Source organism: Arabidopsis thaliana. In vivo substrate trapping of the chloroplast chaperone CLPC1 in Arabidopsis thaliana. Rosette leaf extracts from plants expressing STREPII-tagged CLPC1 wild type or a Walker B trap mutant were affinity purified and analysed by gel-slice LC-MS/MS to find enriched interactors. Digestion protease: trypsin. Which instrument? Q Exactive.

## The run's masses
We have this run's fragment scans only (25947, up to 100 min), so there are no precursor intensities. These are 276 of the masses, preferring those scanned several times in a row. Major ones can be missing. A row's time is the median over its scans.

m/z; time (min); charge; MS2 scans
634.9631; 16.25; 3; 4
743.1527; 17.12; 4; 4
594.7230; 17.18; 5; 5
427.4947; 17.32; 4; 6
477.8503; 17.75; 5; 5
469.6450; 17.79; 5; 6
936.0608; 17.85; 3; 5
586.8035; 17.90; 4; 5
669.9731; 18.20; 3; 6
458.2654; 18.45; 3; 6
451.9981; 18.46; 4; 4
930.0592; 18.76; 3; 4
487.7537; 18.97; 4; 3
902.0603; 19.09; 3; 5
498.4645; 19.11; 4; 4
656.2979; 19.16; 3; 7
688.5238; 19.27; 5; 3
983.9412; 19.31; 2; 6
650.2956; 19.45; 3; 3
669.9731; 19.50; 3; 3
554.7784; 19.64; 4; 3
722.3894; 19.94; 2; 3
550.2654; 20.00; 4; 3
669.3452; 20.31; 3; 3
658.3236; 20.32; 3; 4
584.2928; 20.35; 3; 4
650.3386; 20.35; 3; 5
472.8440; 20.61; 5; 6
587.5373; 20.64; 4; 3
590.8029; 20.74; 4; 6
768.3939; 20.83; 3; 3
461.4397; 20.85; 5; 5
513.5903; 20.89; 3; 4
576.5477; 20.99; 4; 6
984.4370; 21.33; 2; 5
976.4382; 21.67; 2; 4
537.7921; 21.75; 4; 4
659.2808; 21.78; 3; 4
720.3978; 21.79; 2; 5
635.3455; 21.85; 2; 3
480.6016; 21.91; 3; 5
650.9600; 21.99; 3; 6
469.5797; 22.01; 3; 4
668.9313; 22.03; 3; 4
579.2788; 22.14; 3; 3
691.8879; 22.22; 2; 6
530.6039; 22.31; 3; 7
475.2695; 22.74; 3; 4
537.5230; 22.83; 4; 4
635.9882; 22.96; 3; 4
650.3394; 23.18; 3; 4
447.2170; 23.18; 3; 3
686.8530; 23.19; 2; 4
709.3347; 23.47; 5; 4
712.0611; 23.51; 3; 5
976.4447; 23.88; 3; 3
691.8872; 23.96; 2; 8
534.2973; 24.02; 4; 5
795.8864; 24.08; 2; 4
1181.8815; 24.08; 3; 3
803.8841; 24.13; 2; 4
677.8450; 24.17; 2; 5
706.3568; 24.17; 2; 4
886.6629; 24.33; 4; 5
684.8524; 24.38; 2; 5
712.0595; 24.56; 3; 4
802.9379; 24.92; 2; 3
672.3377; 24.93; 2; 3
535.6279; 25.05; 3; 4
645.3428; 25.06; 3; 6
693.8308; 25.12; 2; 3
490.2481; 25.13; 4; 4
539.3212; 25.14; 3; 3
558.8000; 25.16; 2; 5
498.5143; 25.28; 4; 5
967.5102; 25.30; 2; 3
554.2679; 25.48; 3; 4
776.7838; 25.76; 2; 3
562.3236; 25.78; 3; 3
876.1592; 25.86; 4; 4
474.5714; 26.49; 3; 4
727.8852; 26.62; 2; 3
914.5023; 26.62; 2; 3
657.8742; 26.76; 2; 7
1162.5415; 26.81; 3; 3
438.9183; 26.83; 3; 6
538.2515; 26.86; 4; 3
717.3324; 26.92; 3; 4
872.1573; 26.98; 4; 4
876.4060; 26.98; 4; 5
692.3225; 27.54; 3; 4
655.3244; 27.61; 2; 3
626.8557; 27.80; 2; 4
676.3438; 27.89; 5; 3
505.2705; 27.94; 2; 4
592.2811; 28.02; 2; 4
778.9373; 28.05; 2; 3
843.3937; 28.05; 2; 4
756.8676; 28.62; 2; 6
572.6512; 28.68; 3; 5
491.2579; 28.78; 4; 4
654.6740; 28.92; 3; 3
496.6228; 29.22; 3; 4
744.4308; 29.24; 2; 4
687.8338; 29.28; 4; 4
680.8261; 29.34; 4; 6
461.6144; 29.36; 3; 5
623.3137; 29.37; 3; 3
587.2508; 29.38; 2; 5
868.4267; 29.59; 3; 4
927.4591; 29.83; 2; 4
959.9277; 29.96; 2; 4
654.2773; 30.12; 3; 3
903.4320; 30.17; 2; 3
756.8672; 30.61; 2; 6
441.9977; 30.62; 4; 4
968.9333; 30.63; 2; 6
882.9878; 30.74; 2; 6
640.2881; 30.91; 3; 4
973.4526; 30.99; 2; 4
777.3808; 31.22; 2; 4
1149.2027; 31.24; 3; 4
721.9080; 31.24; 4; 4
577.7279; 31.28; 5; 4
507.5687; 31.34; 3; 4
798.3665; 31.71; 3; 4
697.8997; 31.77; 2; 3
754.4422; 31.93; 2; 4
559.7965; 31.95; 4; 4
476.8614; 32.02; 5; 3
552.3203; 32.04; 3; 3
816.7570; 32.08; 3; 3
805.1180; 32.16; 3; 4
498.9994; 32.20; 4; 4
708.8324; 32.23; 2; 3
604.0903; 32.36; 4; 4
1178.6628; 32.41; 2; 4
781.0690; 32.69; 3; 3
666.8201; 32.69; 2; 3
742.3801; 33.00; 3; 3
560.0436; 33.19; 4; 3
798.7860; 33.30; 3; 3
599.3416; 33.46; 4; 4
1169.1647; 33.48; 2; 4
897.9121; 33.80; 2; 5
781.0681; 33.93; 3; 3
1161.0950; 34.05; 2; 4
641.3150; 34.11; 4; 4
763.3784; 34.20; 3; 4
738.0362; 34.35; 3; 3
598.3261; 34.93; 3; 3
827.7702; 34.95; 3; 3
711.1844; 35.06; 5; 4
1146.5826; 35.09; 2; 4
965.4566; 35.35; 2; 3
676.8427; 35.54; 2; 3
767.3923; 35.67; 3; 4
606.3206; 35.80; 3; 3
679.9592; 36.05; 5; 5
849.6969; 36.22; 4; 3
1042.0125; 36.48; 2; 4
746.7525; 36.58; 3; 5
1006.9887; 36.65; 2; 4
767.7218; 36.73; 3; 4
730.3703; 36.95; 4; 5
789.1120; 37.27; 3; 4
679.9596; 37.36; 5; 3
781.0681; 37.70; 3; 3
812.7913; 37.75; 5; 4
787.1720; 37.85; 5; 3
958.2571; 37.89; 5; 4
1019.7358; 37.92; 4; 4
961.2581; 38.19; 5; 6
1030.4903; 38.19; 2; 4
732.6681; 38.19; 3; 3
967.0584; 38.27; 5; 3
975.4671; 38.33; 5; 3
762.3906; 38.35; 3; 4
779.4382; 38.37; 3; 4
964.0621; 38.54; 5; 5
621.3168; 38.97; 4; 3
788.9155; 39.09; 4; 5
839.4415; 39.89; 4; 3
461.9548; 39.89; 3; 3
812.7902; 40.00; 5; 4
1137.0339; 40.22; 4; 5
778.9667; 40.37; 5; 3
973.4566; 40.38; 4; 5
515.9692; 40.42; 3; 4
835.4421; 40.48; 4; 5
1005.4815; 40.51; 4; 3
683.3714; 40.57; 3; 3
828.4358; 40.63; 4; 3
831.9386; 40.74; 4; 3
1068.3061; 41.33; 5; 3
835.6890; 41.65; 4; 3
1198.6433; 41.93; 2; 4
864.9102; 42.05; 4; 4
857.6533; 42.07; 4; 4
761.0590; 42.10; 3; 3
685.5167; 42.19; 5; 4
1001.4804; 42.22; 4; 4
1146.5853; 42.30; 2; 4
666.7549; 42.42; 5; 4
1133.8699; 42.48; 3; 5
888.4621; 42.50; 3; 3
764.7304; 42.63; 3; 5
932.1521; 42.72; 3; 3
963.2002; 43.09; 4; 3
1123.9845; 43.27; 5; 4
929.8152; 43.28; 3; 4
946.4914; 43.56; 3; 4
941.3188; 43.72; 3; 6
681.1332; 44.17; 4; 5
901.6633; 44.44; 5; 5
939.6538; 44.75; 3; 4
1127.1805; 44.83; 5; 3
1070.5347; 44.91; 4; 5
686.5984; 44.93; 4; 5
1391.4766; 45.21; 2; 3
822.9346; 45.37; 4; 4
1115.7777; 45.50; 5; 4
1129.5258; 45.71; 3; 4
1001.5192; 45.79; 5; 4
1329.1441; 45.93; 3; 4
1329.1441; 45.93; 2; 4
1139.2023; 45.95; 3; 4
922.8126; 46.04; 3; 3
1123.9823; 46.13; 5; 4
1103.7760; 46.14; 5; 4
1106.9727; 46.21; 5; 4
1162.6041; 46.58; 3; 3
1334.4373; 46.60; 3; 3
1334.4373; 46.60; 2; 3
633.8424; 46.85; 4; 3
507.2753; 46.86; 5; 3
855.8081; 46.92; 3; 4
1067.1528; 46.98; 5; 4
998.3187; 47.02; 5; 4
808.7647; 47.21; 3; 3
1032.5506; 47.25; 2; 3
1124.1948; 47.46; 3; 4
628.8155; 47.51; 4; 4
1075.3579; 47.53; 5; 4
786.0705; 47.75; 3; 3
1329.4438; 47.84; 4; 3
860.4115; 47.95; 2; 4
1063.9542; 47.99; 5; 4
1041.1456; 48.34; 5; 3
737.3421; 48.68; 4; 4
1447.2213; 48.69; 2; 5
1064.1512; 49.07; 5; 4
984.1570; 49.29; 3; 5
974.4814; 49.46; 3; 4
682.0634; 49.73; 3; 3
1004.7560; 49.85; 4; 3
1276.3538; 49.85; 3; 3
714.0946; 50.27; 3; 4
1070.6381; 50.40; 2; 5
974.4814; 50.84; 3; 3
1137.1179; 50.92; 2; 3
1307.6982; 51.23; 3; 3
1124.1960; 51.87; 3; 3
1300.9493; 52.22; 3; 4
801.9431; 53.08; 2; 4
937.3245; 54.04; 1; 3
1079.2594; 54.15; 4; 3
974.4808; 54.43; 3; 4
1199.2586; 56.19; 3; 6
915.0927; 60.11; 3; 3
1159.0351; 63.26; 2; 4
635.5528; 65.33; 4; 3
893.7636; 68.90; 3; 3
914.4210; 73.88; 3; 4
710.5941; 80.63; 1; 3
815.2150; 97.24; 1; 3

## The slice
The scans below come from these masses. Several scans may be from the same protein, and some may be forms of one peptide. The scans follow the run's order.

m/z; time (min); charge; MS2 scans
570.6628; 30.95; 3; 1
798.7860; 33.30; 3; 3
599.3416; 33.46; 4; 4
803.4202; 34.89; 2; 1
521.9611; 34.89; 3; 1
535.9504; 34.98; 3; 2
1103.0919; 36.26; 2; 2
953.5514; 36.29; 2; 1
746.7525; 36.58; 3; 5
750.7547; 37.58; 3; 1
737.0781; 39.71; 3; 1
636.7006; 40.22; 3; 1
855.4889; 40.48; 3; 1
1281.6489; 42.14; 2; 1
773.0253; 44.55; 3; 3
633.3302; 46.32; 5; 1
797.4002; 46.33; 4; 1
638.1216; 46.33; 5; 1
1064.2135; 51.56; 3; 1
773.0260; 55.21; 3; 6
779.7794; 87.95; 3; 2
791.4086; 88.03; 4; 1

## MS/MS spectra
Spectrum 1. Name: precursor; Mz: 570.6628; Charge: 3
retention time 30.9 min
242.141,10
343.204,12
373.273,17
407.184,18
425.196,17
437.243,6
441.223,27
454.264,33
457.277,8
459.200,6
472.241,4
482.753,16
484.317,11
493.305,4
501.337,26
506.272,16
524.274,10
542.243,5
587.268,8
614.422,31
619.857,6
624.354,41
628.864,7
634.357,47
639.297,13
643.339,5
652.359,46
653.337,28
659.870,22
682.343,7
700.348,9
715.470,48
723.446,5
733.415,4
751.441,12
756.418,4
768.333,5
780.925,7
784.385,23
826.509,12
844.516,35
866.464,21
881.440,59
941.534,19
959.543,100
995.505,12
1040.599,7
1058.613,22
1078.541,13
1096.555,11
Top hit: KVPEPTVDETIQILK
ID confidence: secure, 99%
Not ruled out: none
Protein: Chaperone protein ClpC1, chloroplastic (CLPC1, Q9FI56)
Interpreted peaks:
| m/z | ion |
|---|---|
| 501.337 | y(4) |
| 614.422 | y(5) |
| 715.470 | y(6) |
| 844.516 | y(7) |
| 959.543 | y(8) |
| 1058.613 | y(9) |
| 628.864 | y(11)(2+) |
| 454.264 | b(4) |
| 652.359 | b(6) |
| 751.441 | b(7) |
| 866.464 | b(8) |
| 995.505 | b(9) |
| 1096.555 | b(10) |
| 484.317 | y(4)-NH3 |
| 826.509 | y(7)-H2O |
| 941.534 | y(8)-H2O |
| 1040.599 | y(9)-H2O |
| 619.857 | y(11)-H2O(2+) |
| 437.243 | b(4)-NH3 |
| 634.357 | b(6)-H2O |
| 733.415 | b(7)-H2O |
| 1078.541 | b(10)-H2O |
| 723.446 | a(7) |
| 472.241 | int ETIQ |
| 524.274 | int PEPTV |
| 542.243 | int PTVDE |
| 639.297 | int PEPTVD |

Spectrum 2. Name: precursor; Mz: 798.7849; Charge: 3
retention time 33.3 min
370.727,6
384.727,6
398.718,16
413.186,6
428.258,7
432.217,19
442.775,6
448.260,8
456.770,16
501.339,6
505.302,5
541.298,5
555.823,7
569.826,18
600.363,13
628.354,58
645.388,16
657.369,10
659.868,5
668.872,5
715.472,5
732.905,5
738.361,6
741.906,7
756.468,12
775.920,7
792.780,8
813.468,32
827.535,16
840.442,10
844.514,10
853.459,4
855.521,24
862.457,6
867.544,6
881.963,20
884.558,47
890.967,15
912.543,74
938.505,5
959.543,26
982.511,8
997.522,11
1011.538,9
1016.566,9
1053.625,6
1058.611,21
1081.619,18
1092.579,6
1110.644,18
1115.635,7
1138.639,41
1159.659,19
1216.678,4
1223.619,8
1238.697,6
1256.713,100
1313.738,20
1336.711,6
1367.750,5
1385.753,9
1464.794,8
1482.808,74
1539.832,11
Compared with scan 1, this peptide measures about 684.37 Da heavier. The peaks in common include that scan's y(4), y(6), y(7), y(8) and y(9). Shifted by that mass: that scan's b(4) to 1138.639 (b(9) here).
Top hit: RFQPVK[Carbamidomethyl]VPEPTVDETIQILK
ID confidence: probable, 90%
Not ruled out: none
Protein: Chaperone protein ClpC1, chloroplastic (CLPC1, Q9FI56)
Interpreted peaks:
| m/z | ion |
|---|---|
| 501.339 | y(4) |
| 715.472 | y(6) |
| 844.514 | y(7) |
| 959.543 | y(8) |
| 1058.611 | y(9) |
| 1159.659 | y(10) |
| 1256.713 | y(11) |
| 1385.753 | y(12) |
| 1482.808 | y(13) |
| 741.906 | y(13)(2+) |
| 628.354 | b(5) |
| 813.468 | b(6) |
| 912.543 | b(7) |
| 456.770 | b(7)(2+) |
| 505.302 | b(8)(2+) |
| 1138.639 | b(9) |
| 569.826 | b(9)(2+) |
| 668.872 | b(11)(2+) |
| 775.920 | b(13)(2+) |
| 840.442 | b(14)(2+) |
| 890.967 | b(15)(2+) |
| 1011.538 | b(17)(2+) |
| 1238.697 | y(11)-H2O |
| 1367.750 | y(12)-H2O |
| 1464.794 | y(13)-H2O |
| 732.905 | y(13)-H2O(2+) |
| 448.260 | b(7)-NH3(2+) |
| 659.868 | b(11)-H2O(2+) |
| 881.963 | b(15)-H2O(2+) |
| 938.505 | b(16)-H2O(2+) |
| 600.363 | a(5) |
| 1110.644 | a(9) |
| 792.780 | precursor-H2O(3+) |

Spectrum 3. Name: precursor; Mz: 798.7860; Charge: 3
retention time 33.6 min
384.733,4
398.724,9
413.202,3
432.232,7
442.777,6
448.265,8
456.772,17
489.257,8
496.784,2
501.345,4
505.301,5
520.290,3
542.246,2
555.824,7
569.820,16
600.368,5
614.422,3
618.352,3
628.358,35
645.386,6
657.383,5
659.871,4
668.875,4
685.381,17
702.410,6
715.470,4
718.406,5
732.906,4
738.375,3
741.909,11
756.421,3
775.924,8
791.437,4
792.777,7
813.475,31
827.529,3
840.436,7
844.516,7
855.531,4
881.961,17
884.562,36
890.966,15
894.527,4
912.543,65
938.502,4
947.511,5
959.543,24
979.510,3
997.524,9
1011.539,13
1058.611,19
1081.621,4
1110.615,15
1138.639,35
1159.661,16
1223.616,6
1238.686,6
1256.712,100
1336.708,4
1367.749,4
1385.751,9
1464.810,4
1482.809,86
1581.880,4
The same precursor as scan 2 and at about the same time. The peaks in common include scan 2's y(7), y(8), y(9), y(10), y(11), y(12), y(13) and y(13)(2+).
Top hit: RFQPVK[Carbamidomethyl]VPEPTVDETIQILK
ID confidence: uncertain, 50%
Not ruled out: [Carbamidomethyl]-RFQPVKVPEPTVDETIQILK, outside chance, 15%
Protein: Chaperone protein ClpC1, chloroplastic (CLPC1, Q9FI56), if the peptide is right
Interpreted peaks, assuming the first:
| m/z | ion |
|---|---|
| 501.345 | y(4) |
| 614.422 | y(5) |
| 715.470 | y(6) |
| 844.516 | y(7) |
| 959.543 | y(8) |
| 1058.611 | y(9) |
| 1159.661 | y(10) |
| 1256.712 | y(11) |
| 1385.751 | y(12) |
| 1482.809 | y(13) |
| 741.909 | y(13)(2+) |
| 1581.880 | y(14) |
| 791.437 | y(14)(2+) |
| 432.232 | b(3) |
| 628.358 | b(5) |
| 813.475 | b(6) |
| 912.543 | b(7) |
| 456.772 | b(7)(2+) |
| 505.301 | b(8)(2+) |
| 1138.639 | b(9) |
| 569.820 | b(9)(2+) |
| 618.352 | b(10)(2+) |
| 668.875 | b(11)(2+) |
| 718.406 | b(12)(2+) |
| 775.924 | b(13)(2+) |
| 840.436 | b(14)(2+) |
| 890.966 | b(15)(2+) |
| 947.511 | b(16)(2+) |
| 1011.539 | b(17)(2+) |
| 1367.749 | y(12)-H2O |
| 1464.810 | y(13)-H2O |
| 732.906 | y(13)-H2O(2+) |
| 1110.615 | y(19)-H2O(2+) |
| 398.724 | b(6)-NH3(2+) |
| 894.527 | b(7)-H2O |
| 448.265 | b(7)-NH3(2+) |
| 496.784 | b(8)-NH3(2+) |
| 659.871 | b(11)-H2O(2+) |
| 881.961 | b(15)-H2O(2+) |
| 938.502 | b(16)-H2O(2+) |
| 792.777 | precursor-H2O(3+) |
| 413.202 | int PTVD |
| 542.246 | int PTVDE |

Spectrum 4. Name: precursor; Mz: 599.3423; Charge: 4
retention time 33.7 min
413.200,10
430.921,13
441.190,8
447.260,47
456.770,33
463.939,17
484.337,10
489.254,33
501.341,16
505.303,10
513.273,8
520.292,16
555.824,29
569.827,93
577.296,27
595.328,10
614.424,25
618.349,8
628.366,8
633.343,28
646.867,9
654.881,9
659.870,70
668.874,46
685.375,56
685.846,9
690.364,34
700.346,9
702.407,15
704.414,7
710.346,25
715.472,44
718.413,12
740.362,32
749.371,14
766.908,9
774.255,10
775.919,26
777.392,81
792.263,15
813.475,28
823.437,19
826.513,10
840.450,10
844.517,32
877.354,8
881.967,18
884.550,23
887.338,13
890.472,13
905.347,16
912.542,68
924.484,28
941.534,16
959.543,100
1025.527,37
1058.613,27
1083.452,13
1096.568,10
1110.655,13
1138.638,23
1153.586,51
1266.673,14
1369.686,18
Top hit: [Carbamidomethyl]-RFQPVKVPEPTVDETIQILK
ID confidence: uncertain, 45%
Not ruled out: none
Protein: Chaperone protein ClpC1, chloroplastic (CLPC1, Q9FI56), if the peptide is right
Interpreted peaks:
| m/z | ion |
|---|---|
| 501.341 | y(4) |
| 614.424 | y(5) |
| 715.472 | y(6) |
| 844.517 | y(7) |
| 959.543 | y(8) |
| 1058.613 | y(9) |
| 489.254 | b(3) |
| 685.375 | b(5) |
| 813.475 | b(6) |
| 912.542 | b(7) |
| 456.770 | b(7)(2+) |
| 505.303 | b(8)(2+) |
| 1138.638 | b(9) |
| 569.827 | b(9)(2+) |
| 618.349 | b(10)(2+) |
| 668.874 | b(11)(2+) |
| 718.413 | b(12)(2+) |
| 775.919 | b(13)(2+) |
| 840.450 | b(14)(2+) |
| 826.513 | y(7)-H2O |
| 941.534 | y(8)-H2O |
| 659.870 | b(11)-H2O(2+) |
| 766.908 | b(13)-H2O(2+) |
| 881.967 | b(15)-H2O(2+) |
| 884.550 | a(7) |

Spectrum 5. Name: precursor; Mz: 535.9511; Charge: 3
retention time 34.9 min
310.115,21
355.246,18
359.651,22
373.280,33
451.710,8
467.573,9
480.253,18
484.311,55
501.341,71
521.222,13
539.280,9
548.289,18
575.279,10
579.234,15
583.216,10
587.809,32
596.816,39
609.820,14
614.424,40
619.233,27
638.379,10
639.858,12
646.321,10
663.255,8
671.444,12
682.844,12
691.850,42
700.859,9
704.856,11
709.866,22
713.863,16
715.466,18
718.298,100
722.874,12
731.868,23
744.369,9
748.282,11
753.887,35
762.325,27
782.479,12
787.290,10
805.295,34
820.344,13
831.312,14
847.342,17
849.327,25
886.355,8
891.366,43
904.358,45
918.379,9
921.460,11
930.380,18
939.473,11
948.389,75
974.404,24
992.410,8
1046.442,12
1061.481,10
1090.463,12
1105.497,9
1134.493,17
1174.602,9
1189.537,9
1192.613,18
Top hit: VPEPTVDETIQILK with an aluminium ion in place of three protons (+23.958 Da); the site is not settled
ID confidence: uncertain, 40%
Not ruled out: none
Protein: Chaperone protein ClpC1, chloroplastic (CLPC1, Q9FI56), if the peptide is right
Interpreted peaks:
| m/z | ion |
|---|---|
| 373.280 | y(3) |
| 501.341 | y(4) |
| 614.424 | y(5) |
| 715.466 | y(6) |
| 753.887 | y(13)(2+) |
| 762.325 | b(7) |
| 891.366 | b(8) |
| 992.410 | b(9) |
| 1105.497 | b(10) |
| 484.311 | y(4)-NH3 |
| 974.404 | b(9)-H2O |
| 663.255 | int PE[Cation:Al]PTVD |

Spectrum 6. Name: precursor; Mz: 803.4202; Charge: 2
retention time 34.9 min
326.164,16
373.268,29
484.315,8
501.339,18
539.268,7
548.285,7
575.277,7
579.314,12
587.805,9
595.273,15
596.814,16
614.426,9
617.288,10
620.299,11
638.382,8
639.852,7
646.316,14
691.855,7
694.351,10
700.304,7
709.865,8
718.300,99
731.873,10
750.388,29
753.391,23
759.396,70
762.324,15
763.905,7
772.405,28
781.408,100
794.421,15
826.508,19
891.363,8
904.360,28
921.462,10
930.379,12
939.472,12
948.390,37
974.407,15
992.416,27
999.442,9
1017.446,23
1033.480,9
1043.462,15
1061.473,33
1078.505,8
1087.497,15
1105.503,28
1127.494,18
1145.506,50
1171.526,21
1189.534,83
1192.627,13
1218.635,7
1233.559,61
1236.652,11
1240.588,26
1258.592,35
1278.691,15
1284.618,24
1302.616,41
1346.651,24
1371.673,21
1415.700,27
Top hit: VPEPTVDETIQILK with an aluminium ion in place of three protons (+23.958 Da); the site is not settled
ID confidence: outside chance, 35%
Not ruled out: none
Protein: Chaperone protein ClpC1, chloroplastic (CLPC1, Q9FI56), if the peptide is right
Interpreted peaks:
| m/z | ion |
|---|---|
| 501.339 | y(4) |
| 614.426 | y(5) |
| 762.324 | b(7) |
| 891.363 | b(8) |
| 992.416 | b(9) |
| 1105.503 | b(10) |
| 1233.559 | b(11) |
| 1346.651 | b(12) |
| 484.315 | y(4)-NH3 |
| 826.508 | y(7)-H2O |
| 974.407 | b(9)-H2O |
| 1087.497 | b(10)-H2O |
| 794.421 | precursor-H2O(2+) |

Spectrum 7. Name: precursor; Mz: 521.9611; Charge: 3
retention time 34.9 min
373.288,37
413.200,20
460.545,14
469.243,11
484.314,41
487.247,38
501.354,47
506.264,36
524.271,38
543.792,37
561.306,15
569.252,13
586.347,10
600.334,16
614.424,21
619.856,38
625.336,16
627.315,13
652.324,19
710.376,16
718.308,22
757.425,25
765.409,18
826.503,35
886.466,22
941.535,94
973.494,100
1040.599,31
Top hit: VPEPTVD[Dehydrated]ETIQILK
ID confidence: outside chance, 20%
Not ruled out: VPEPTVDE[Dehydrated]TIQILK, outside chance, 10%; VPEPTVDET[Dehydrated]IQILK, outside chance, 10%
Protein: Chaperone protein ClpC1, chloroplastic (CLPC1, Q9FI56), if the peptide is right
Interpreted peaks, assuming the first:
| m/z | ion |
|---|---|
| 373.288 | y(3) |
| 614.424 | y(5) |
| 941.535 | y(8) |
| 1040.599 | y(9) |
| 619.856 | y(11)(2+) |
| 524.271 | b(5) |
| 484.314 | y(4)-NH3 |
| 826.503 | y(7)-H2O |
| 506.264 | b(5)-H2O |

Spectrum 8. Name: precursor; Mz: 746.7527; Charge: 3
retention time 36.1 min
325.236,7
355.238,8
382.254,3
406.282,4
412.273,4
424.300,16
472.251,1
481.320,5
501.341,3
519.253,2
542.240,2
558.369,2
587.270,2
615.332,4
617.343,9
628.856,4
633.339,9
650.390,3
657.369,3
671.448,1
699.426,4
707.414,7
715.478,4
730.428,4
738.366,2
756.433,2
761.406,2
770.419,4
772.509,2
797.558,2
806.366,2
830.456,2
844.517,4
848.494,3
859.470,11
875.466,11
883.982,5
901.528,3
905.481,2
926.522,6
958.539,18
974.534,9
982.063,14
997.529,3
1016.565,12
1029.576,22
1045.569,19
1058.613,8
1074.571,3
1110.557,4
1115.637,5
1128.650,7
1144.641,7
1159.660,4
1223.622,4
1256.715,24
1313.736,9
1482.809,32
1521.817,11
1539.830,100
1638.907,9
Top hit: FQPVKVPEPTVD[Carbamidomethyl]ETIQILK
ID confidence: uncertain, 40%
Not ruled out: FQPVKVPE[Carbamidomethyl]PTVDETIQILK, outside chance, 20%; FQPVKVPEPTVDE[Carbamidomethyl]TIQILK, outside chance, 10%
Protein: Chaperone protein ClpC1, chloroplastic (CLPC1, Q9FI56), if the peptide is right
Interpreted peaks, assuming the first:
| m/z | ion |
|---|---|
| 501.341 | y(4) |
| 715.478 | y(6) |
| 844.517 | y(7) |
| 1016.565 | y(8) |
| 1115.637 | y(9) |
| 1313.736 | y(11) |
| 657.369 | y(11)(2+) |
| 1539.830 | y(13) |
| 770.419 | y(13)(2+) |
| 1638.907 | y(14) |
| 982.063 | y(17)(2+) |
| 472.251 | b(4) |
| 699.426 | b(6) |
| 1521.817 | y(13)-H2O |
| 761.406 | y(13)-H2O(2+) |
| 355.238 | int IQI |
| 650.390 | int PVKVPE |

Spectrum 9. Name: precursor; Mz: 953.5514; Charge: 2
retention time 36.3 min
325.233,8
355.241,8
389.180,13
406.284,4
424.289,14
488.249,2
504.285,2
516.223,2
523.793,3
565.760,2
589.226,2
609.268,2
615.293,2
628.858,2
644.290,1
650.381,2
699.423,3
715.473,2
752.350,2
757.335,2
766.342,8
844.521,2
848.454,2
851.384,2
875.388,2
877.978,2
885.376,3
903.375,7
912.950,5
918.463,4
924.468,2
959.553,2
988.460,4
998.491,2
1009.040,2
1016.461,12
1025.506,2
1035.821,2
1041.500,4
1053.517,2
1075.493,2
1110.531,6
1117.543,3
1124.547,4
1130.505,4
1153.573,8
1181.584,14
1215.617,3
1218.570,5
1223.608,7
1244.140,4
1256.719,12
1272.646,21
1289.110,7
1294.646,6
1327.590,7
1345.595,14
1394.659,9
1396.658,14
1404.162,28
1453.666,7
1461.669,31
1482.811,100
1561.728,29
Relative to scan 1, this peptide measures about 196.12 Da heavier. The peaks in common include that scan's y(6), y(7), y(8) and y(11)(2+). Shifted by that mass: that scan's b(4) to 650.381 (b(6) here).
Top hit: PVKVPEPTVDETIQILK
ID confidence: favoured, 75%
Not ruled out: none
Protein: Chaperone protein ClpC1, chloroplastic (CLPC1, Q9FI56), if the peptide is right
Interpreted peaks:
| m/z | ion |
|---|---|
| 715.473 | y(6) |
| 844.521 | y(7) |
| 959.553 | y(8) |
| 1256.719 | y(11) |
| 628.858 | y(11)(2+) |
| 1482.811 | y(13) |
| 424.289 | b(4) |
| 650.381 | b(6) |
| 406.284 | b(4)-H2O |

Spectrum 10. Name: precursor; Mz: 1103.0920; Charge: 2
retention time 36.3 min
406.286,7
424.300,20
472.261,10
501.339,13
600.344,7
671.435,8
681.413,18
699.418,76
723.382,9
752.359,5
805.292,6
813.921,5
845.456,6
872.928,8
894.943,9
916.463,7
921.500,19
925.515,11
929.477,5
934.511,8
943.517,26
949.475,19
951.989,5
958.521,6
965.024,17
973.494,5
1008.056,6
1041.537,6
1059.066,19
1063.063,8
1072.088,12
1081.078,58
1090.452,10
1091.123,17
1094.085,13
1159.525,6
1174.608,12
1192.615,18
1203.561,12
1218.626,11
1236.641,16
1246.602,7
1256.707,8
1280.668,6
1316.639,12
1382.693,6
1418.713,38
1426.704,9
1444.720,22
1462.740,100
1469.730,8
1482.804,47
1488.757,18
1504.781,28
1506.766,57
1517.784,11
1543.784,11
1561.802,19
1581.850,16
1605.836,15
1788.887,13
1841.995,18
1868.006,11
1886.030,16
Top hit: FQPVKVPEPTVDETIQILK plus an aluminium ion in place of three protons (+23.958 Da), site not determined
ID confidence: uncertain, 40%
Not ruled out: none
Protein: Chaperone protein ClpC1, chloroplastic (CLPC1, Q9FI56), if the peptide is right
Interpreted peaks:
| m/z | ion |
|---|---|
| 501.339 | y(4) |
| 1280.668 | y(11) |
| 1506.766 | y(13) |
| 1605.836 | y(14) |
| 472.261 | b(4) |
| 600.344 | b(5) |
| 699.418 | b(6) |
| 925.515 | b(8) |
| 973.494 | b(17)(2+) |
| 1488.757 | y(13)-H2O |
| 681.413 | b(6)-H2O |
| 1094.085 | precursor-H2O(2+) |

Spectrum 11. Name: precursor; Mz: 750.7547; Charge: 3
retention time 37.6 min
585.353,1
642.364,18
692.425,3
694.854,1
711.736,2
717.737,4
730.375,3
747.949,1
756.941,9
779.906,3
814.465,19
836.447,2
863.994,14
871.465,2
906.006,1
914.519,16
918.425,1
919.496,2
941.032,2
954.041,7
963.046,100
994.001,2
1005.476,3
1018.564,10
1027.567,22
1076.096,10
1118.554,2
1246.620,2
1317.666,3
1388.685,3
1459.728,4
Top hit: VPEPTVDETIQILK[Carbamidomethyl]GLRER
ID confidence: uncertain, 45%
Not ruled out: VPEPTVDETIQILKGLRE[Carbamidomethyl]R, outside chance, 20%
Protein: Chaperone protein ClpC1, chloroplastic (CLPC1, Q9FI56), if the peptide is right
Interpreted peaks, assuming the first:
| m/z | ion |
|---|---|
| 692.425 | y(11)(2+) |
| 756.941 | y(12)(2+) |
| 814.465 | y(13)(2+) |
| 863.994 | y(14)(2+) |
| 914.519 | y(15)(2+) |
| 963.046 | y(16)(2+) |
| 642.364 | y(16)(3+) |
| 1027.567 | y(17)(2+) |
| 1076.096 | y(18)(2+) |
| 747.949 | y(12)-H2O(2+) |
| 906.006 | y(15)-NH3(2+) |
| 954.041 | y(16)-H2O(2+) |
| 1018.564 | y(17)-H2O(2+) |

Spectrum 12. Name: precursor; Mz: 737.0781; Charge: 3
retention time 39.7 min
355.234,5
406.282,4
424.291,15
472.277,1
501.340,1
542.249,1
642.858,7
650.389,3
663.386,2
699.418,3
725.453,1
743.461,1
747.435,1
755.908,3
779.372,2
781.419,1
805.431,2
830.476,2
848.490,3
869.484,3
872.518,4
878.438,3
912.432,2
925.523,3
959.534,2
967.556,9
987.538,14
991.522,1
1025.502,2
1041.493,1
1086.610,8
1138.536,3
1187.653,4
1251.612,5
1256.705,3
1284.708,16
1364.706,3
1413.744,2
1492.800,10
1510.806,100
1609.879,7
Top hit: FQPVKVPEPTVDET[Formyl]IQILK
ID confidence: probable, 85%
Not ruled out: none
Protein: Chaperone protein ClpC1, chloroplastic (CLPC1, Q9FI56)
Interpreted peaks:
| m/z | ion |
|---|---|
| 501.340 | y(4) |
| 743.461 | y(6) |
| 872.518 | y(7) |
| 987.538 | y(8) |
| 1086.610 | y(9) |
| 1187.653 | y(10) |
| 1284.708 | y(11) |
| 642.858 | y(11)(2+) |
| 1413.744 | y(12) |
| 1510.806 | y(13) |
| 755.908 | y(13)(2+) |
| 1609.879 | y(14) |
| 805.431 | y(14)(2+) |
| 869.484 | y(15)(2+) |
| 967.556 | y(17)(2+) |
| 699.418 | b(6) |
| 925.523 | b(8) |
| 725.453 | y(6)-H2O |
| 1492.800 | y(13)-H2O |
| 355.234 | int IQI |
| 424.291 | int PVKV |
| 542.249 | int PTVDE |
| 650.389 | int PVKVPE |

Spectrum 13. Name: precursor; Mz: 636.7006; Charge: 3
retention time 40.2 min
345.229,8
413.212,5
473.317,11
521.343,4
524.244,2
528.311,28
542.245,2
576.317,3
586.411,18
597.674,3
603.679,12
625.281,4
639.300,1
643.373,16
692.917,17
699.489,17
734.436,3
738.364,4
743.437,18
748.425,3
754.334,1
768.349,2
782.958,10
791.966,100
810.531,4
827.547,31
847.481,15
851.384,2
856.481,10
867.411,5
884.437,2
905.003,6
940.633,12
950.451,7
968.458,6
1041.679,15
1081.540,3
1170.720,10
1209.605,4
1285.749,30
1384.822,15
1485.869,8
Top hit: VPEPTVDETIQILKGLR
ID confidence: secure, 99%
Not ruled out: none
Protein: Chaperone protein ClpC1, chloroplastic (CLPC1, Q9FI56)
Interpreted peaks:
| m/z | ion |
|---|---|
| 345.229 | y(3) |
| 473.317 | y(4) |
| 586.411 | y(5) |
| 699.489 | y(6) |
| 827.547 | y(7) |
| 940.633 | y(8) |
| 1041.679 | y(9) |
| 521.343 | y(9)(2+) |
| 1170.720 | y(10) |
| 1285.749 | y(11) |
| 643.373 | y(11)(2+) |
| 1384.822 | y(12) |
| 692.917 | y(12)(2+) |
| 1485.869 | y(13) |
| 743.437 | y(13)(2+) |
| 791.966 | y(14)(2+) |
| 528.311 | y(14)(3+) |
| 856.481 | y(15)(2+) |
| 905.003 | y(16)(2+) |
| 603.679 | y(16)(3+) |
| 738.364 | b(7) |
| 867.411 | b(8) |
| 968.458 | b(9) |
| 1081.540 | b(10) |
| 1209.605 | b(11) |
| 810.531 | y(7)-NH3 |
| 734.436 | y(13)-H2O(2+) |
| 782.958 | y(14)-H2O(2+) |
| 847.481 | y(15)-H2O(2+) |
| 950.451 | b(9)-H2O |
| 542.245 | int PTVDE |
| 639.300 | int PEPTVD |

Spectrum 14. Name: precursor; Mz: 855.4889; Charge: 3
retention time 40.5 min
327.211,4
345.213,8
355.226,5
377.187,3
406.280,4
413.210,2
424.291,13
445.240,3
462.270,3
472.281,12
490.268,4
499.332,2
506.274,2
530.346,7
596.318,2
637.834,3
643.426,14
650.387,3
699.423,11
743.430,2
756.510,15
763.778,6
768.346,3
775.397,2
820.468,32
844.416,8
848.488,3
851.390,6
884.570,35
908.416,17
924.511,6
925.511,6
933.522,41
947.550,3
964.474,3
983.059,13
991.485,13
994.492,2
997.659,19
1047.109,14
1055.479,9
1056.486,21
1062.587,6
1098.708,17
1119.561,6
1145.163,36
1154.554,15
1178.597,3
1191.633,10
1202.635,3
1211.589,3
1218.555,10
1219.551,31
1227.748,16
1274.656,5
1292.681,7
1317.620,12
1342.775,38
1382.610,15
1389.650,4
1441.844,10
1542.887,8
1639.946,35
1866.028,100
Compared with scan 12, the neutral mass is about 355.23 Da heavier. The peaks in common include scan 12's b(6) and b(8). Moved by the same mass: that scan's y(6) to 1098.708 (y(9) here), y(7) to 1227.748 (y(10) here), y(8) to 1342.775 (y(11) here), y(9) to 1441.844 (y(12) here), y(10) to 1542.887 (y(13) here).
Top hit: FQPVKVPEPTVDETIQILK[Carbamidomethyl]GLR
ID confidence: favoured, 70%
Not ruled out: none
Protein: Chaperone protein ClpC1, chloroplastic (CLPC1, Q9FI56), if the peptide is right
Interpreted peaks:
| m/z | ion |
|---|---|
| 530.346 | y(4) |
| 643.426 | y(5) |
| 756.510 | y(6) |
| 884.570 | y(7) |
| 997.659 | y(8) |
| 499.332 | y(8)(2+) |
| 1098.708 | y(9) |
| 1227.748 | y(10) |
| 1342.775 | y(11) |
| 1441.844 | y(12) |
| 1542.887 | y(13) |
| 1639.946 | y(14) |
| 820.468 | y(14)(2+) |
| 1866.028 | y(16) |
| 933.522 | y(16)(2+) |
| 983.059 | y(17)(2+) |
| 1047.109 | y(18)(2+) |
| 1145.163 | y(20)(2+) |
| 763.778 | y(20)(3+) |
| 699.423 | b(6) |
| 925.511 | b(8) |
| 924.511 | y(16)-H2O(2+) |
| 775.397 | b(14)-H2O(2+) |
| 424.291 | int PVKV |
| 650.387 | int PVKVPE |

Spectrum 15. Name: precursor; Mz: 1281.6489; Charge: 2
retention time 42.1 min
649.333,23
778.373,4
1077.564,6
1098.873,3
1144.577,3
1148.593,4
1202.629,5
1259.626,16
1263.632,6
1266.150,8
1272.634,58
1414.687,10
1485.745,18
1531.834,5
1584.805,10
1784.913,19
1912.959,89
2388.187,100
Top hit: LRYTDESLVAAAQLSYQYISDR
ID confidence: probable, 90%
Not ruled out: none
Protein: Chaperone protein ClpC1, chloroplastic (CLPC1, Q9FI56)
Interpreted peaks:
| m/z | ion |
|---|---|
| 1144.577 | y(9) |
| 1272.634 | y(10) |
| 1414.687 | y(12) |
| 1485.745 | y(13) |
| 1584.805 | y(14) |
| 1784.913 | y(16) |
| 649.333 | b(5) |
| 778.373 | b(6) |
| 1077.564 | b(9) |
| 1148.593 | b(10) |
| 1531.834 | b(14) |
| 2388.187 | b(21) |
| 1202.629 | b(11)-NH3 |

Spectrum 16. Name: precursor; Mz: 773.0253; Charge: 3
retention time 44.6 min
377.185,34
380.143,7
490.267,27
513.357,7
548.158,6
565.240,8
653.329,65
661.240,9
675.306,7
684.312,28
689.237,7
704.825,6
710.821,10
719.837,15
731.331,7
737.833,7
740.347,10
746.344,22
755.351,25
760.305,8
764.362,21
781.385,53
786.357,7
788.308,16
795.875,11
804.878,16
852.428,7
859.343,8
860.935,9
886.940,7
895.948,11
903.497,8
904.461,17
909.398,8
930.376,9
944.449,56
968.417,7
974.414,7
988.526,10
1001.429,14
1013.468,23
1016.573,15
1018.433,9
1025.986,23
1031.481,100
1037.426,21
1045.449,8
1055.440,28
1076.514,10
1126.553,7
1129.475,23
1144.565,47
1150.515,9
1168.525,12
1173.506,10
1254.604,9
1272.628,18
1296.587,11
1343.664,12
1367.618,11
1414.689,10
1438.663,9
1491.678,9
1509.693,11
Top hit: unassigned

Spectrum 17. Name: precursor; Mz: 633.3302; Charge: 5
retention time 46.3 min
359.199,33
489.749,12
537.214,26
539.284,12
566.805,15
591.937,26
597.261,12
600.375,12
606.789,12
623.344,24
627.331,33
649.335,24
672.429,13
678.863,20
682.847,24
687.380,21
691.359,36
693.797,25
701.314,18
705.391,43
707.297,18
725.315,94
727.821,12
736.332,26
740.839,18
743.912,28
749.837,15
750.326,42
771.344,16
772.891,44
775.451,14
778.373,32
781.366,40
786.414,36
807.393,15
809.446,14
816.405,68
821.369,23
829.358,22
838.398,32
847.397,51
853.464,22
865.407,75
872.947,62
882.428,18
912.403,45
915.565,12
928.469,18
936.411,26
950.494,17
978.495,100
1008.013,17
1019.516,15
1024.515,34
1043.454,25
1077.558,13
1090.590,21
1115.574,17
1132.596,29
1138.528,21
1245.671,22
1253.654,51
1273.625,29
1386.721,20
Against scan 15, the neutral mass is about 600.33 Da heavier. Shared peaks include that scan's b(5), b(6) and b(9).
Top hit: LRYTDESLVAAAQLSYQYISDRFLPDK
ID confidence: secure, 99%
Not ruled out: none
Protein: Chaperone protein ClpC1, chloroplastic (CLPC1, Q9FI56)
Interpreted peaks:
| m/z | ion |
|---|---|
| 775.451 | y(6) |
| 1090.590 | y(9) |
| 1253.654 | y(10) |
| 627.331 | y(10)(2+) |
| 691.359 | y(11)(2+) |
| 772.891 | y(12)(2+) |
| 816.405 | y(13)(2+) |
| 872.947 | y(14)(2+) |
| 1008.013 | y(17)(2+) |
| 649.335 | b(5) |
| 778.373 | b(6) |
| 865.407 | b(7) |
| 978.495 | b(8) |
| 489.749 | b(8)(2+) |
| 1077.558 | b(9) |
| 539.284 | b(9)(2+) |
| 682.847 | y(11)-NH3(2+) |
| 928.469 | y(15)-NH3(2+) |
| 847.397 | b(7)-H2O |
| 950.494 | a(8) |

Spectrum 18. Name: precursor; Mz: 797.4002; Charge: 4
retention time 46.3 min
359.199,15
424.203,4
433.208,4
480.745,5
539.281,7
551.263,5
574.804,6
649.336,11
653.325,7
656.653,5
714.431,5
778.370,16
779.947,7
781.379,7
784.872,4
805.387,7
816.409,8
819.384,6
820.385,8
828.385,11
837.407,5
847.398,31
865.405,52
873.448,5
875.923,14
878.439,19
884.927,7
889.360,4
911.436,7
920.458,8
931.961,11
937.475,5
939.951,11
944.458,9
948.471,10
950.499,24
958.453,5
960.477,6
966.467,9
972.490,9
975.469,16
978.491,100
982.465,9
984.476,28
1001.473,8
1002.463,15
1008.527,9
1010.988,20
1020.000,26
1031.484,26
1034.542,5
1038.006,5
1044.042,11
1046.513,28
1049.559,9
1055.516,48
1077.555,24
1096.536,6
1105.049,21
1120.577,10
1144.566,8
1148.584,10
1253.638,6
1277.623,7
Against scan 17, the neutral mass is about 23.96 Da heavier. Shared peaks include that scan's b(5), b(6), b(7), b(8), b(9) and b(9)(2+). Shifted by that mass, divided by the ion's charge: scan 17's y(10) to 1277.623, y(12)(2+) to 784.872, y(13)(2+) to 828.385, y(14)(2+) to 884.927, y(17)(2+) to 1020.000.
Top hit: LRYTDESLVAAAQLSYQYISDRFLPDK + an aluminium ion in place of three protons (+23.958 Da) (site open)
ID confidence: probable, 90%
Not ruled out: none
Protein: Chaperone protein ClpC1, chloroplastic (CLPC1, Q9FI56)
Interpreted peaks:
| m/z | ion |
|---|---|
| 359.199 | y(3) |
| 1001.473 | y(8) |
| 1277.623 | y(10) |
| 784.872 | y(12)(2+) |
| 828.385 | y(13)(2+) |
| 884.927 | y(14)(2+) |
| 984.476 | y(16)(2+) |
| 656.653 | y(16)(3+) |
| 1020.000 | y(17)(2+) |
| 1055.516 | y(18)(2+) |
| 1105.049 | y(19)(2+) |
| 649.336 | b(5) |
| 778.370 | b(6) |
| 865.405 | b(7) |
| 433.208 | b(7)(2+) |
| 978.491 | b(8) |
| 1077.555 | b(9) |
| 539.281 | b(9)(2+) |
| 1148.584 | b(10) |
| 574.804 | b(10)(2+) |
| 1096.536 | y(9)-H2O |
| 819.384 | y(13)-H2O(2+) |
| 875.923 | y(14)-H2O(2+) |
| 939.951 | y(15)-H2O(2+) |
| 975.469 | y(16)-H2O(2+) |
| 1010.988 | y(17)-H2O(2+) |
| 1046.513 | y(18)-H2O(2+) |
| 847.398 | b(7)-H2O |
| 424.203 | b(7)-H2O(2+) |
| 960.477 | b(8)-H2O |
| 480.745 | b(8)-H2O(2+) |
| 837.407 | a(7) |
| 950.499 | a(8) |
| 1049.559 | a(9) |

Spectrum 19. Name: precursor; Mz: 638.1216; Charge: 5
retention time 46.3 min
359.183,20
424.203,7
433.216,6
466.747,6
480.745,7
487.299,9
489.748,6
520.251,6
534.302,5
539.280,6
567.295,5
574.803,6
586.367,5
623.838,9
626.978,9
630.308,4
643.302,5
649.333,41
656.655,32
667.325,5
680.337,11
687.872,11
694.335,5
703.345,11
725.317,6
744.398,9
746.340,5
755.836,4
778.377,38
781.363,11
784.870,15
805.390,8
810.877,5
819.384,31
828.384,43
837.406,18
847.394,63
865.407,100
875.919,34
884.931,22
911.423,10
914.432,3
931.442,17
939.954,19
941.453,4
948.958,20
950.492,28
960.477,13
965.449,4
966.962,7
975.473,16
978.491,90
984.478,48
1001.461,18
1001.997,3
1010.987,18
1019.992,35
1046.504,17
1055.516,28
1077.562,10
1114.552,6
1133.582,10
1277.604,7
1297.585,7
Same neutral mass as scan 18, in a different charge state and at about the same time. A modification may sit on another residue here, which would move the fragments between the two sites. Shared peaks include scan 18's y(10), y(12)(2+), y(13)(2+), y(14)(2+), y(16)(2+), y(16)(3+), y(17)(2+) and y(18)(2+).
Top hit: LRYTDESLVAAAQLSYQYISDRFLPDK, carrying an aluminium ion in place of three protons (+23.958 Da) at an undetermined site
ID confidence: probable, 90%
Not ruled out: none
Protein: Chaperone protein ClpC1, chloroplastic (CLPC1, Q9FI56)
Interpreted peaks:
| m/z | ion |
|---|---|
| 643.302 | y(5) |
| 914.432 | y(7) |
| 1001.461 | y(8) |
| 1114.552 | y(9) |
| 1277.604 | y(10) |
| 703.345 | y(11)(2+) |
| 784.870 | y(12)(2+) |
| 828.384 | y(13)(2+) |
| 884.931 | y(14)(2+) |
| 948.958 | y(15)(2+) |
| 984.478 | y(16)(2+) |
| 656.655 | y(16)(3+) |
| 1019.992 | y(17)(2+) |
| 680.337 | y(17)(3+) |
| 1055.516 | y(18)(2+) |
| 534.302 | b(4) |
| 649.333 | b(5) |
| 778.377 | b(6) |
| 865.407 | b(7) |
| 978.491 | b(8) |
| 489.748 | b(8)(2+) |
| 1077.562 | b(9) |
| 539.280 | b(9)(2+) |
| 574.803 | b(10)(2+) |
| 630.308 | y(10)-H2O(2+) |
| 694.335 | y(11)-H2O(2+) |
| 819.384 | y(13)-H2O(2+) |
| 875.919 | y(14)-H2O(2+) |
| 939.954 | y(15)-H2O(2+) |
| 975.473 | y(16)-H2O(2+) |
| 1010.987 | y(17)-H2O(2+) |
| 1046.504 | y(18)-H2O(2+) |
| 847.394 | b(7)-H2O |
| 424.203 | b(7)-H2O(2+) |
| 960.477 | b(8)-H2O |
| 480.745 | b(8)-H2O(2+) |
| 837.406 | a(7) |
| 950.492 | a(8) |

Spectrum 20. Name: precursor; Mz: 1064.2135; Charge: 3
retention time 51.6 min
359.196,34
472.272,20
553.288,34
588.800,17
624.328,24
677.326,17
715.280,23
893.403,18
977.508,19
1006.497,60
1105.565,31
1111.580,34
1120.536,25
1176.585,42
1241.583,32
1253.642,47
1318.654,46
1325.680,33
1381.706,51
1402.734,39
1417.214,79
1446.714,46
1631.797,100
Relative to scan 17, this peptide measures about 28.00 Da heavier. The peaks in common include scan 17's y(10). Shifted by that mass, divided by the ion's charge: scan 17's b(5) to 677.326, b(7) to 893.403, b(8) to 1006.497, b(9) to 1105.565, b(9)(2+) to 553.288.
Top hit: [Formyl]-LRYTDESLVAAAQLSYQYISDRFLPDK
ID confidence: favoured, 70%
Not ruled out: LRYT[Formyl]DESLVAAAQLSYQYISDRFLPDK, outside chance, 15%
Protein: Chaperone protein ClpC1, chloroplastic (CLPC1, Q9FI56)
Interpreted peaks, assuming the first:
| m/z | ion |
|---|---|
| 359.196 | y(3) |
| 472.272 | y(4) |
| 977.508 | y(8) |
| 1253.642 | y(10) |
| 1381.706 | y(11) |
| 1631.797 | y(13) |
| 677.326 | b(5) |
| 893.403 | b(7) |
| 1006.497 | b(8) |
| 1105.565 | b(9) |
| 553.288 | b(9)(2+) |
| 1176.585 | b(10) |
| 588.800 | b(10)(2+) |
| 624.328 | b(11)(2+) |
| 1318.654 | b(12) |
| 1446.714 | b(13) |

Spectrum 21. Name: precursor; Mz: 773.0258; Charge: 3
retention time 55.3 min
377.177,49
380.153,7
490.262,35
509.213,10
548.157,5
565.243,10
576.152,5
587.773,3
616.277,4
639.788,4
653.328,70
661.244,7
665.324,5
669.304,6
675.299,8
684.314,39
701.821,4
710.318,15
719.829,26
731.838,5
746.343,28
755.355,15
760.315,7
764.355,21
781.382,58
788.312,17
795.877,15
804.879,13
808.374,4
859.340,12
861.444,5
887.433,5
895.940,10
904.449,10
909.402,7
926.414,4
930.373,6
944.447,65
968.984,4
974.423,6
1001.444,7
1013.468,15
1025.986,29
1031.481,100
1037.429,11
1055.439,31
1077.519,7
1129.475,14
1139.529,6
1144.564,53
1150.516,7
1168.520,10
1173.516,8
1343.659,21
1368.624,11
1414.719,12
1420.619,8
Top hit: no confident match

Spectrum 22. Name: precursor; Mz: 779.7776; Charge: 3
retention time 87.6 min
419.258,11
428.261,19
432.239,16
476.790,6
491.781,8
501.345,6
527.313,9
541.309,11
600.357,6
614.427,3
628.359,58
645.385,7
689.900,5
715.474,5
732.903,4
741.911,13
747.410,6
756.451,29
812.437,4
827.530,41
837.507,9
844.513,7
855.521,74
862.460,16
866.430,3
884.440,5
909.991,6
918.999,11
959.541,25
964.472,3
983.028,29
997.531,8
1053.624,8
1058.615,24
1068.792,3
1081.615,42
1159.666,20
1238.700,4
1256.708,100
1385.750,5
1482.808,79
Compared with scan 2, the neutral mass is about 57.02 Da lighter. Recurring here: scan 2's y(7), y(8), y(9), y(10), y(11), y(12), y(13) and y(13)(2+). Shifted by that mass, divided by the ion's charge: scan 2's b(6) to 756.451, b(7) to 855.521, b(7)(2+) to 428.261, b(8)(2+) to 476.790, b(9) to 1081.615.
Top hit: RFQPVKVPEPTVDETIQILK
ID confidence: secure, 99%
Not ruled out: none
Protein: Chaperone protein ClpC1, chloroplastic (CLPC1, Q9FI56)
Interpreted peaks:
| m/z | ion |
|---|---|
| 501.345 | y(4) |
| 614.427 | y(5) |
| 715.474 | y(6) |
| 844.513 | y(7) |
| 959.541 | y(8) |
| 1058.615 | y(9) |
| 1159.666 | y(10) |
| 1256.708 | y(11) |
| 1385.750 | y(12) |
| 1482.808 | y(13) |
| 741.911 | y(13)(2+) |
| 432.239 | b(3) |
| 628.359 | b(5) |
| 756.451 | b(6) |
| 855.521 | b(7) |
| 428.261 | b(7)(2+) |
| 476.790 | b(8)(2+) |
| 1081.615 | b(9) |
| 541.309 | b(9)(2+) |
| 689.900 | b(12)(2+) |
| 747.410 | b(13)(2+) |
| 862.460 | b(15)(2+) |
| 918.999 | b(16)(2+) |
| 983.028 | b(17)(2+) |
| 1238.700 | y(11)-H2O |
| 732.903 | y(13)-H2O(2+) |
| 837.507 | b(7)-H2O |
| 419.258 | b(7)-H2O(2+) |
| 909.991 | b(16)-H2O(2+) |
| 827.530 | a(7) |
| 1053.624 | a(9) |

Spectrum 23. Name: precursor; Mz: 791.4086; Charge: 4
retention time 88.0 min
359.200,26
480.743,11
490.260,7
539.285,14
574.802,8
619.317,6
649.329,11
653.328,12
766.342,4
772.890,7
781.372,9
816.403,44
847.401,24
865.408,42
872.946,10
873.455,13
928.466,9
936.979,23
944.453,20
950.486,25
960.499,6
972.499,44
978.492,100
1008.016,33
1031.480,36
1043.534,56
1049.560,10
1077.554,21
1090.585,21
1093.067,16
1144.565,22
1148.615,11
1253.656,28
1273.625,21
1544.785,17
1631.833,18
The same neutral mass as scan 17, in a different charge state, but 42 min later. Shared peaks include that scan's b(9), b(9)(2+), y(9), y(10), y(12)(2+), y(13)(2+), y(14)(2+) and y(17)(2+).
Top hit: LRYTDESLVAAAQLSYQYISDRFLPDK
ID confidence: secure, 99%
Not ruled out: none
Protein: Chaperone protein ClpC1, chloroplastic (CLPC1, Q9FI56)
Interpreted peaks:
| m/z | ion |
|---|---|
| 359.200 | y(3) |
| 1090.585 | y(9) |
| 1253.656 | y(10) |
| 1544.785 | y(12) |
| 772.890 | y(12)(2+) |
| 1631.833 | y(13) |
| 816.403 | y(13)(2+) |
| 872.946 | y(14)(2+) |
| 936.979 | y(15)(2+) |
| 972.499 | y(16)(2+) |
| 1008.016 | y(17)(2+) |
| 1043.534 | y(18)(2+) |
| 1093.067 | y(19)(2+) |
| 649.329 | b(5) |
| 865.408 | b(7) |
| 978.492 | b(8) |
| 1077.554 | b(9) |
| 539.285 | b(9)(2+) |
| 1148.615 | b(10) |
| 574.802 | b(10)(2+) |
| 873.455 | y(7)-NH3 |
| 928.466 | y(15)-NH3(2+) |
| 847.401 | b(7)-H2O |
| 480.743 | b(8)-H2O(2+) |
| 1273.625 | b(12)-NH3 |
| 1049.560 | a(9) |

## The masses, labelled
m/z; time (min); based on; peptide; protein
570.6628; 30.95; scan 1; KVPEPTVDETIQILK; CLPC1
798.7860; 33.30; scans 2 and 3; RFQPVK[Carbamidomethyl]VPEPTVDETIQILK; CLPC1
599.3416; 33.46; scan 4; [Carbamidomethyl]-RFQPVKVPEPTVDETIQILK (only a guess); CLPC1, if the peptide is right
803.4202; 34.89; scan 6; VPEPTVDETIQILK with an aluminium ion in place of three protons (+23.958 Da) (unlocalised) (only a guess); CLPC1, if the peptide is right
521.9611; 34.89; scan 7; VPEPTVD[Dehydrated]ETIQILK (only a guess); CLPC1, if the peptide is right
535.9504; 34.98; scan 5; VPEPTVDETIQILK plus an aluminium ion in place of three protons (+23.958 Da), site not determined (only a guess); CLPC1, if the peptide is right
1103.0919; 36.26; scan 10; FQPVKVPEPTVDETIQILK + an aluminium ion in place of three protons (+23.958 Da) (site open) (only a guess); CLPC1, if the peptide is right
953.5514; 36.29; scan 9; PVKVPEPTVDETIQILK (uncertain); CLPC1, if the peptide is right
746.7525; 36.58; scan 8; FQPVKVPEPTVD[Carbamidomethyl]ETIQILK (only a guess); CLPC1, if the peptide is right
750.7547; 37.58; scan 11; VPEPTVDETIQILK[Carbamidomethyl]GLRER (only a guess); CLPC1, if the peptide is right
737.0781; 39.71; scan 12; FQPVKVPEPTVDET[Formyl]IQILK; CLPC1
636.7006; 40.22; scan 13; VPEPTVDETIQILKGLR; CLPC1
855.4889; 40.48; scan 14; FQPVKVPEPTVDETIQILK[Carbamidomethyl]GLR (uncertain); CLPC1, if the peptide is right
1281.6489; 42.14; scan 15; LRYTDESLVAAAQLSYQYISDR; CLPC1
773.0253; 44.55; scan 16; unassigned; -
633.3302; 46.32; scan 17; LRYTDESLVAAAQLSYQYISDRFLPDK; CLPC1
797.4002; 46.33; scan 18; LRYTDESLVAAAQLSYQYISDRFLPDK with an aluminium ion in place of three protons (+23.958 Da); the site is not settled; CLPC1
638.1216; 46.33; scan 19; LRYTDESLVAAAQLSYQYISDRFLPDK + an aluminium ion in place of three protons (+23.958 Da) (site open); CLPC1
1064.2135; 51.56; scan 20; [Formyl]-LRYTDESLVAAAQLSYQYISDRFLPDK (site uncertain); CLPC1
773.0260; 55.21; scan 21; unassigned; -
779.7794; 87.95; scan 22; RFQPVKVPEPTVDETIQILK; CLPC1
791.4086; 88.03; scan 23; LRYTDESLVAAAQLSYQYISDRFLPDK; CLPC1

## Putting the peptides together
- Scans 1, 2, 12, 13, 15, 17, 18, 19, 20, 22 and 23: 6 peptides of Chaperone protein ClpC1, chloroplastic (CLPC1, Q9FI56). These scans cover residues 427-449 and 458-484 of its 929 residues. Scans 3, 4, 5, 6, 7, 8, 9, 10, 11 and 14 may belong here too.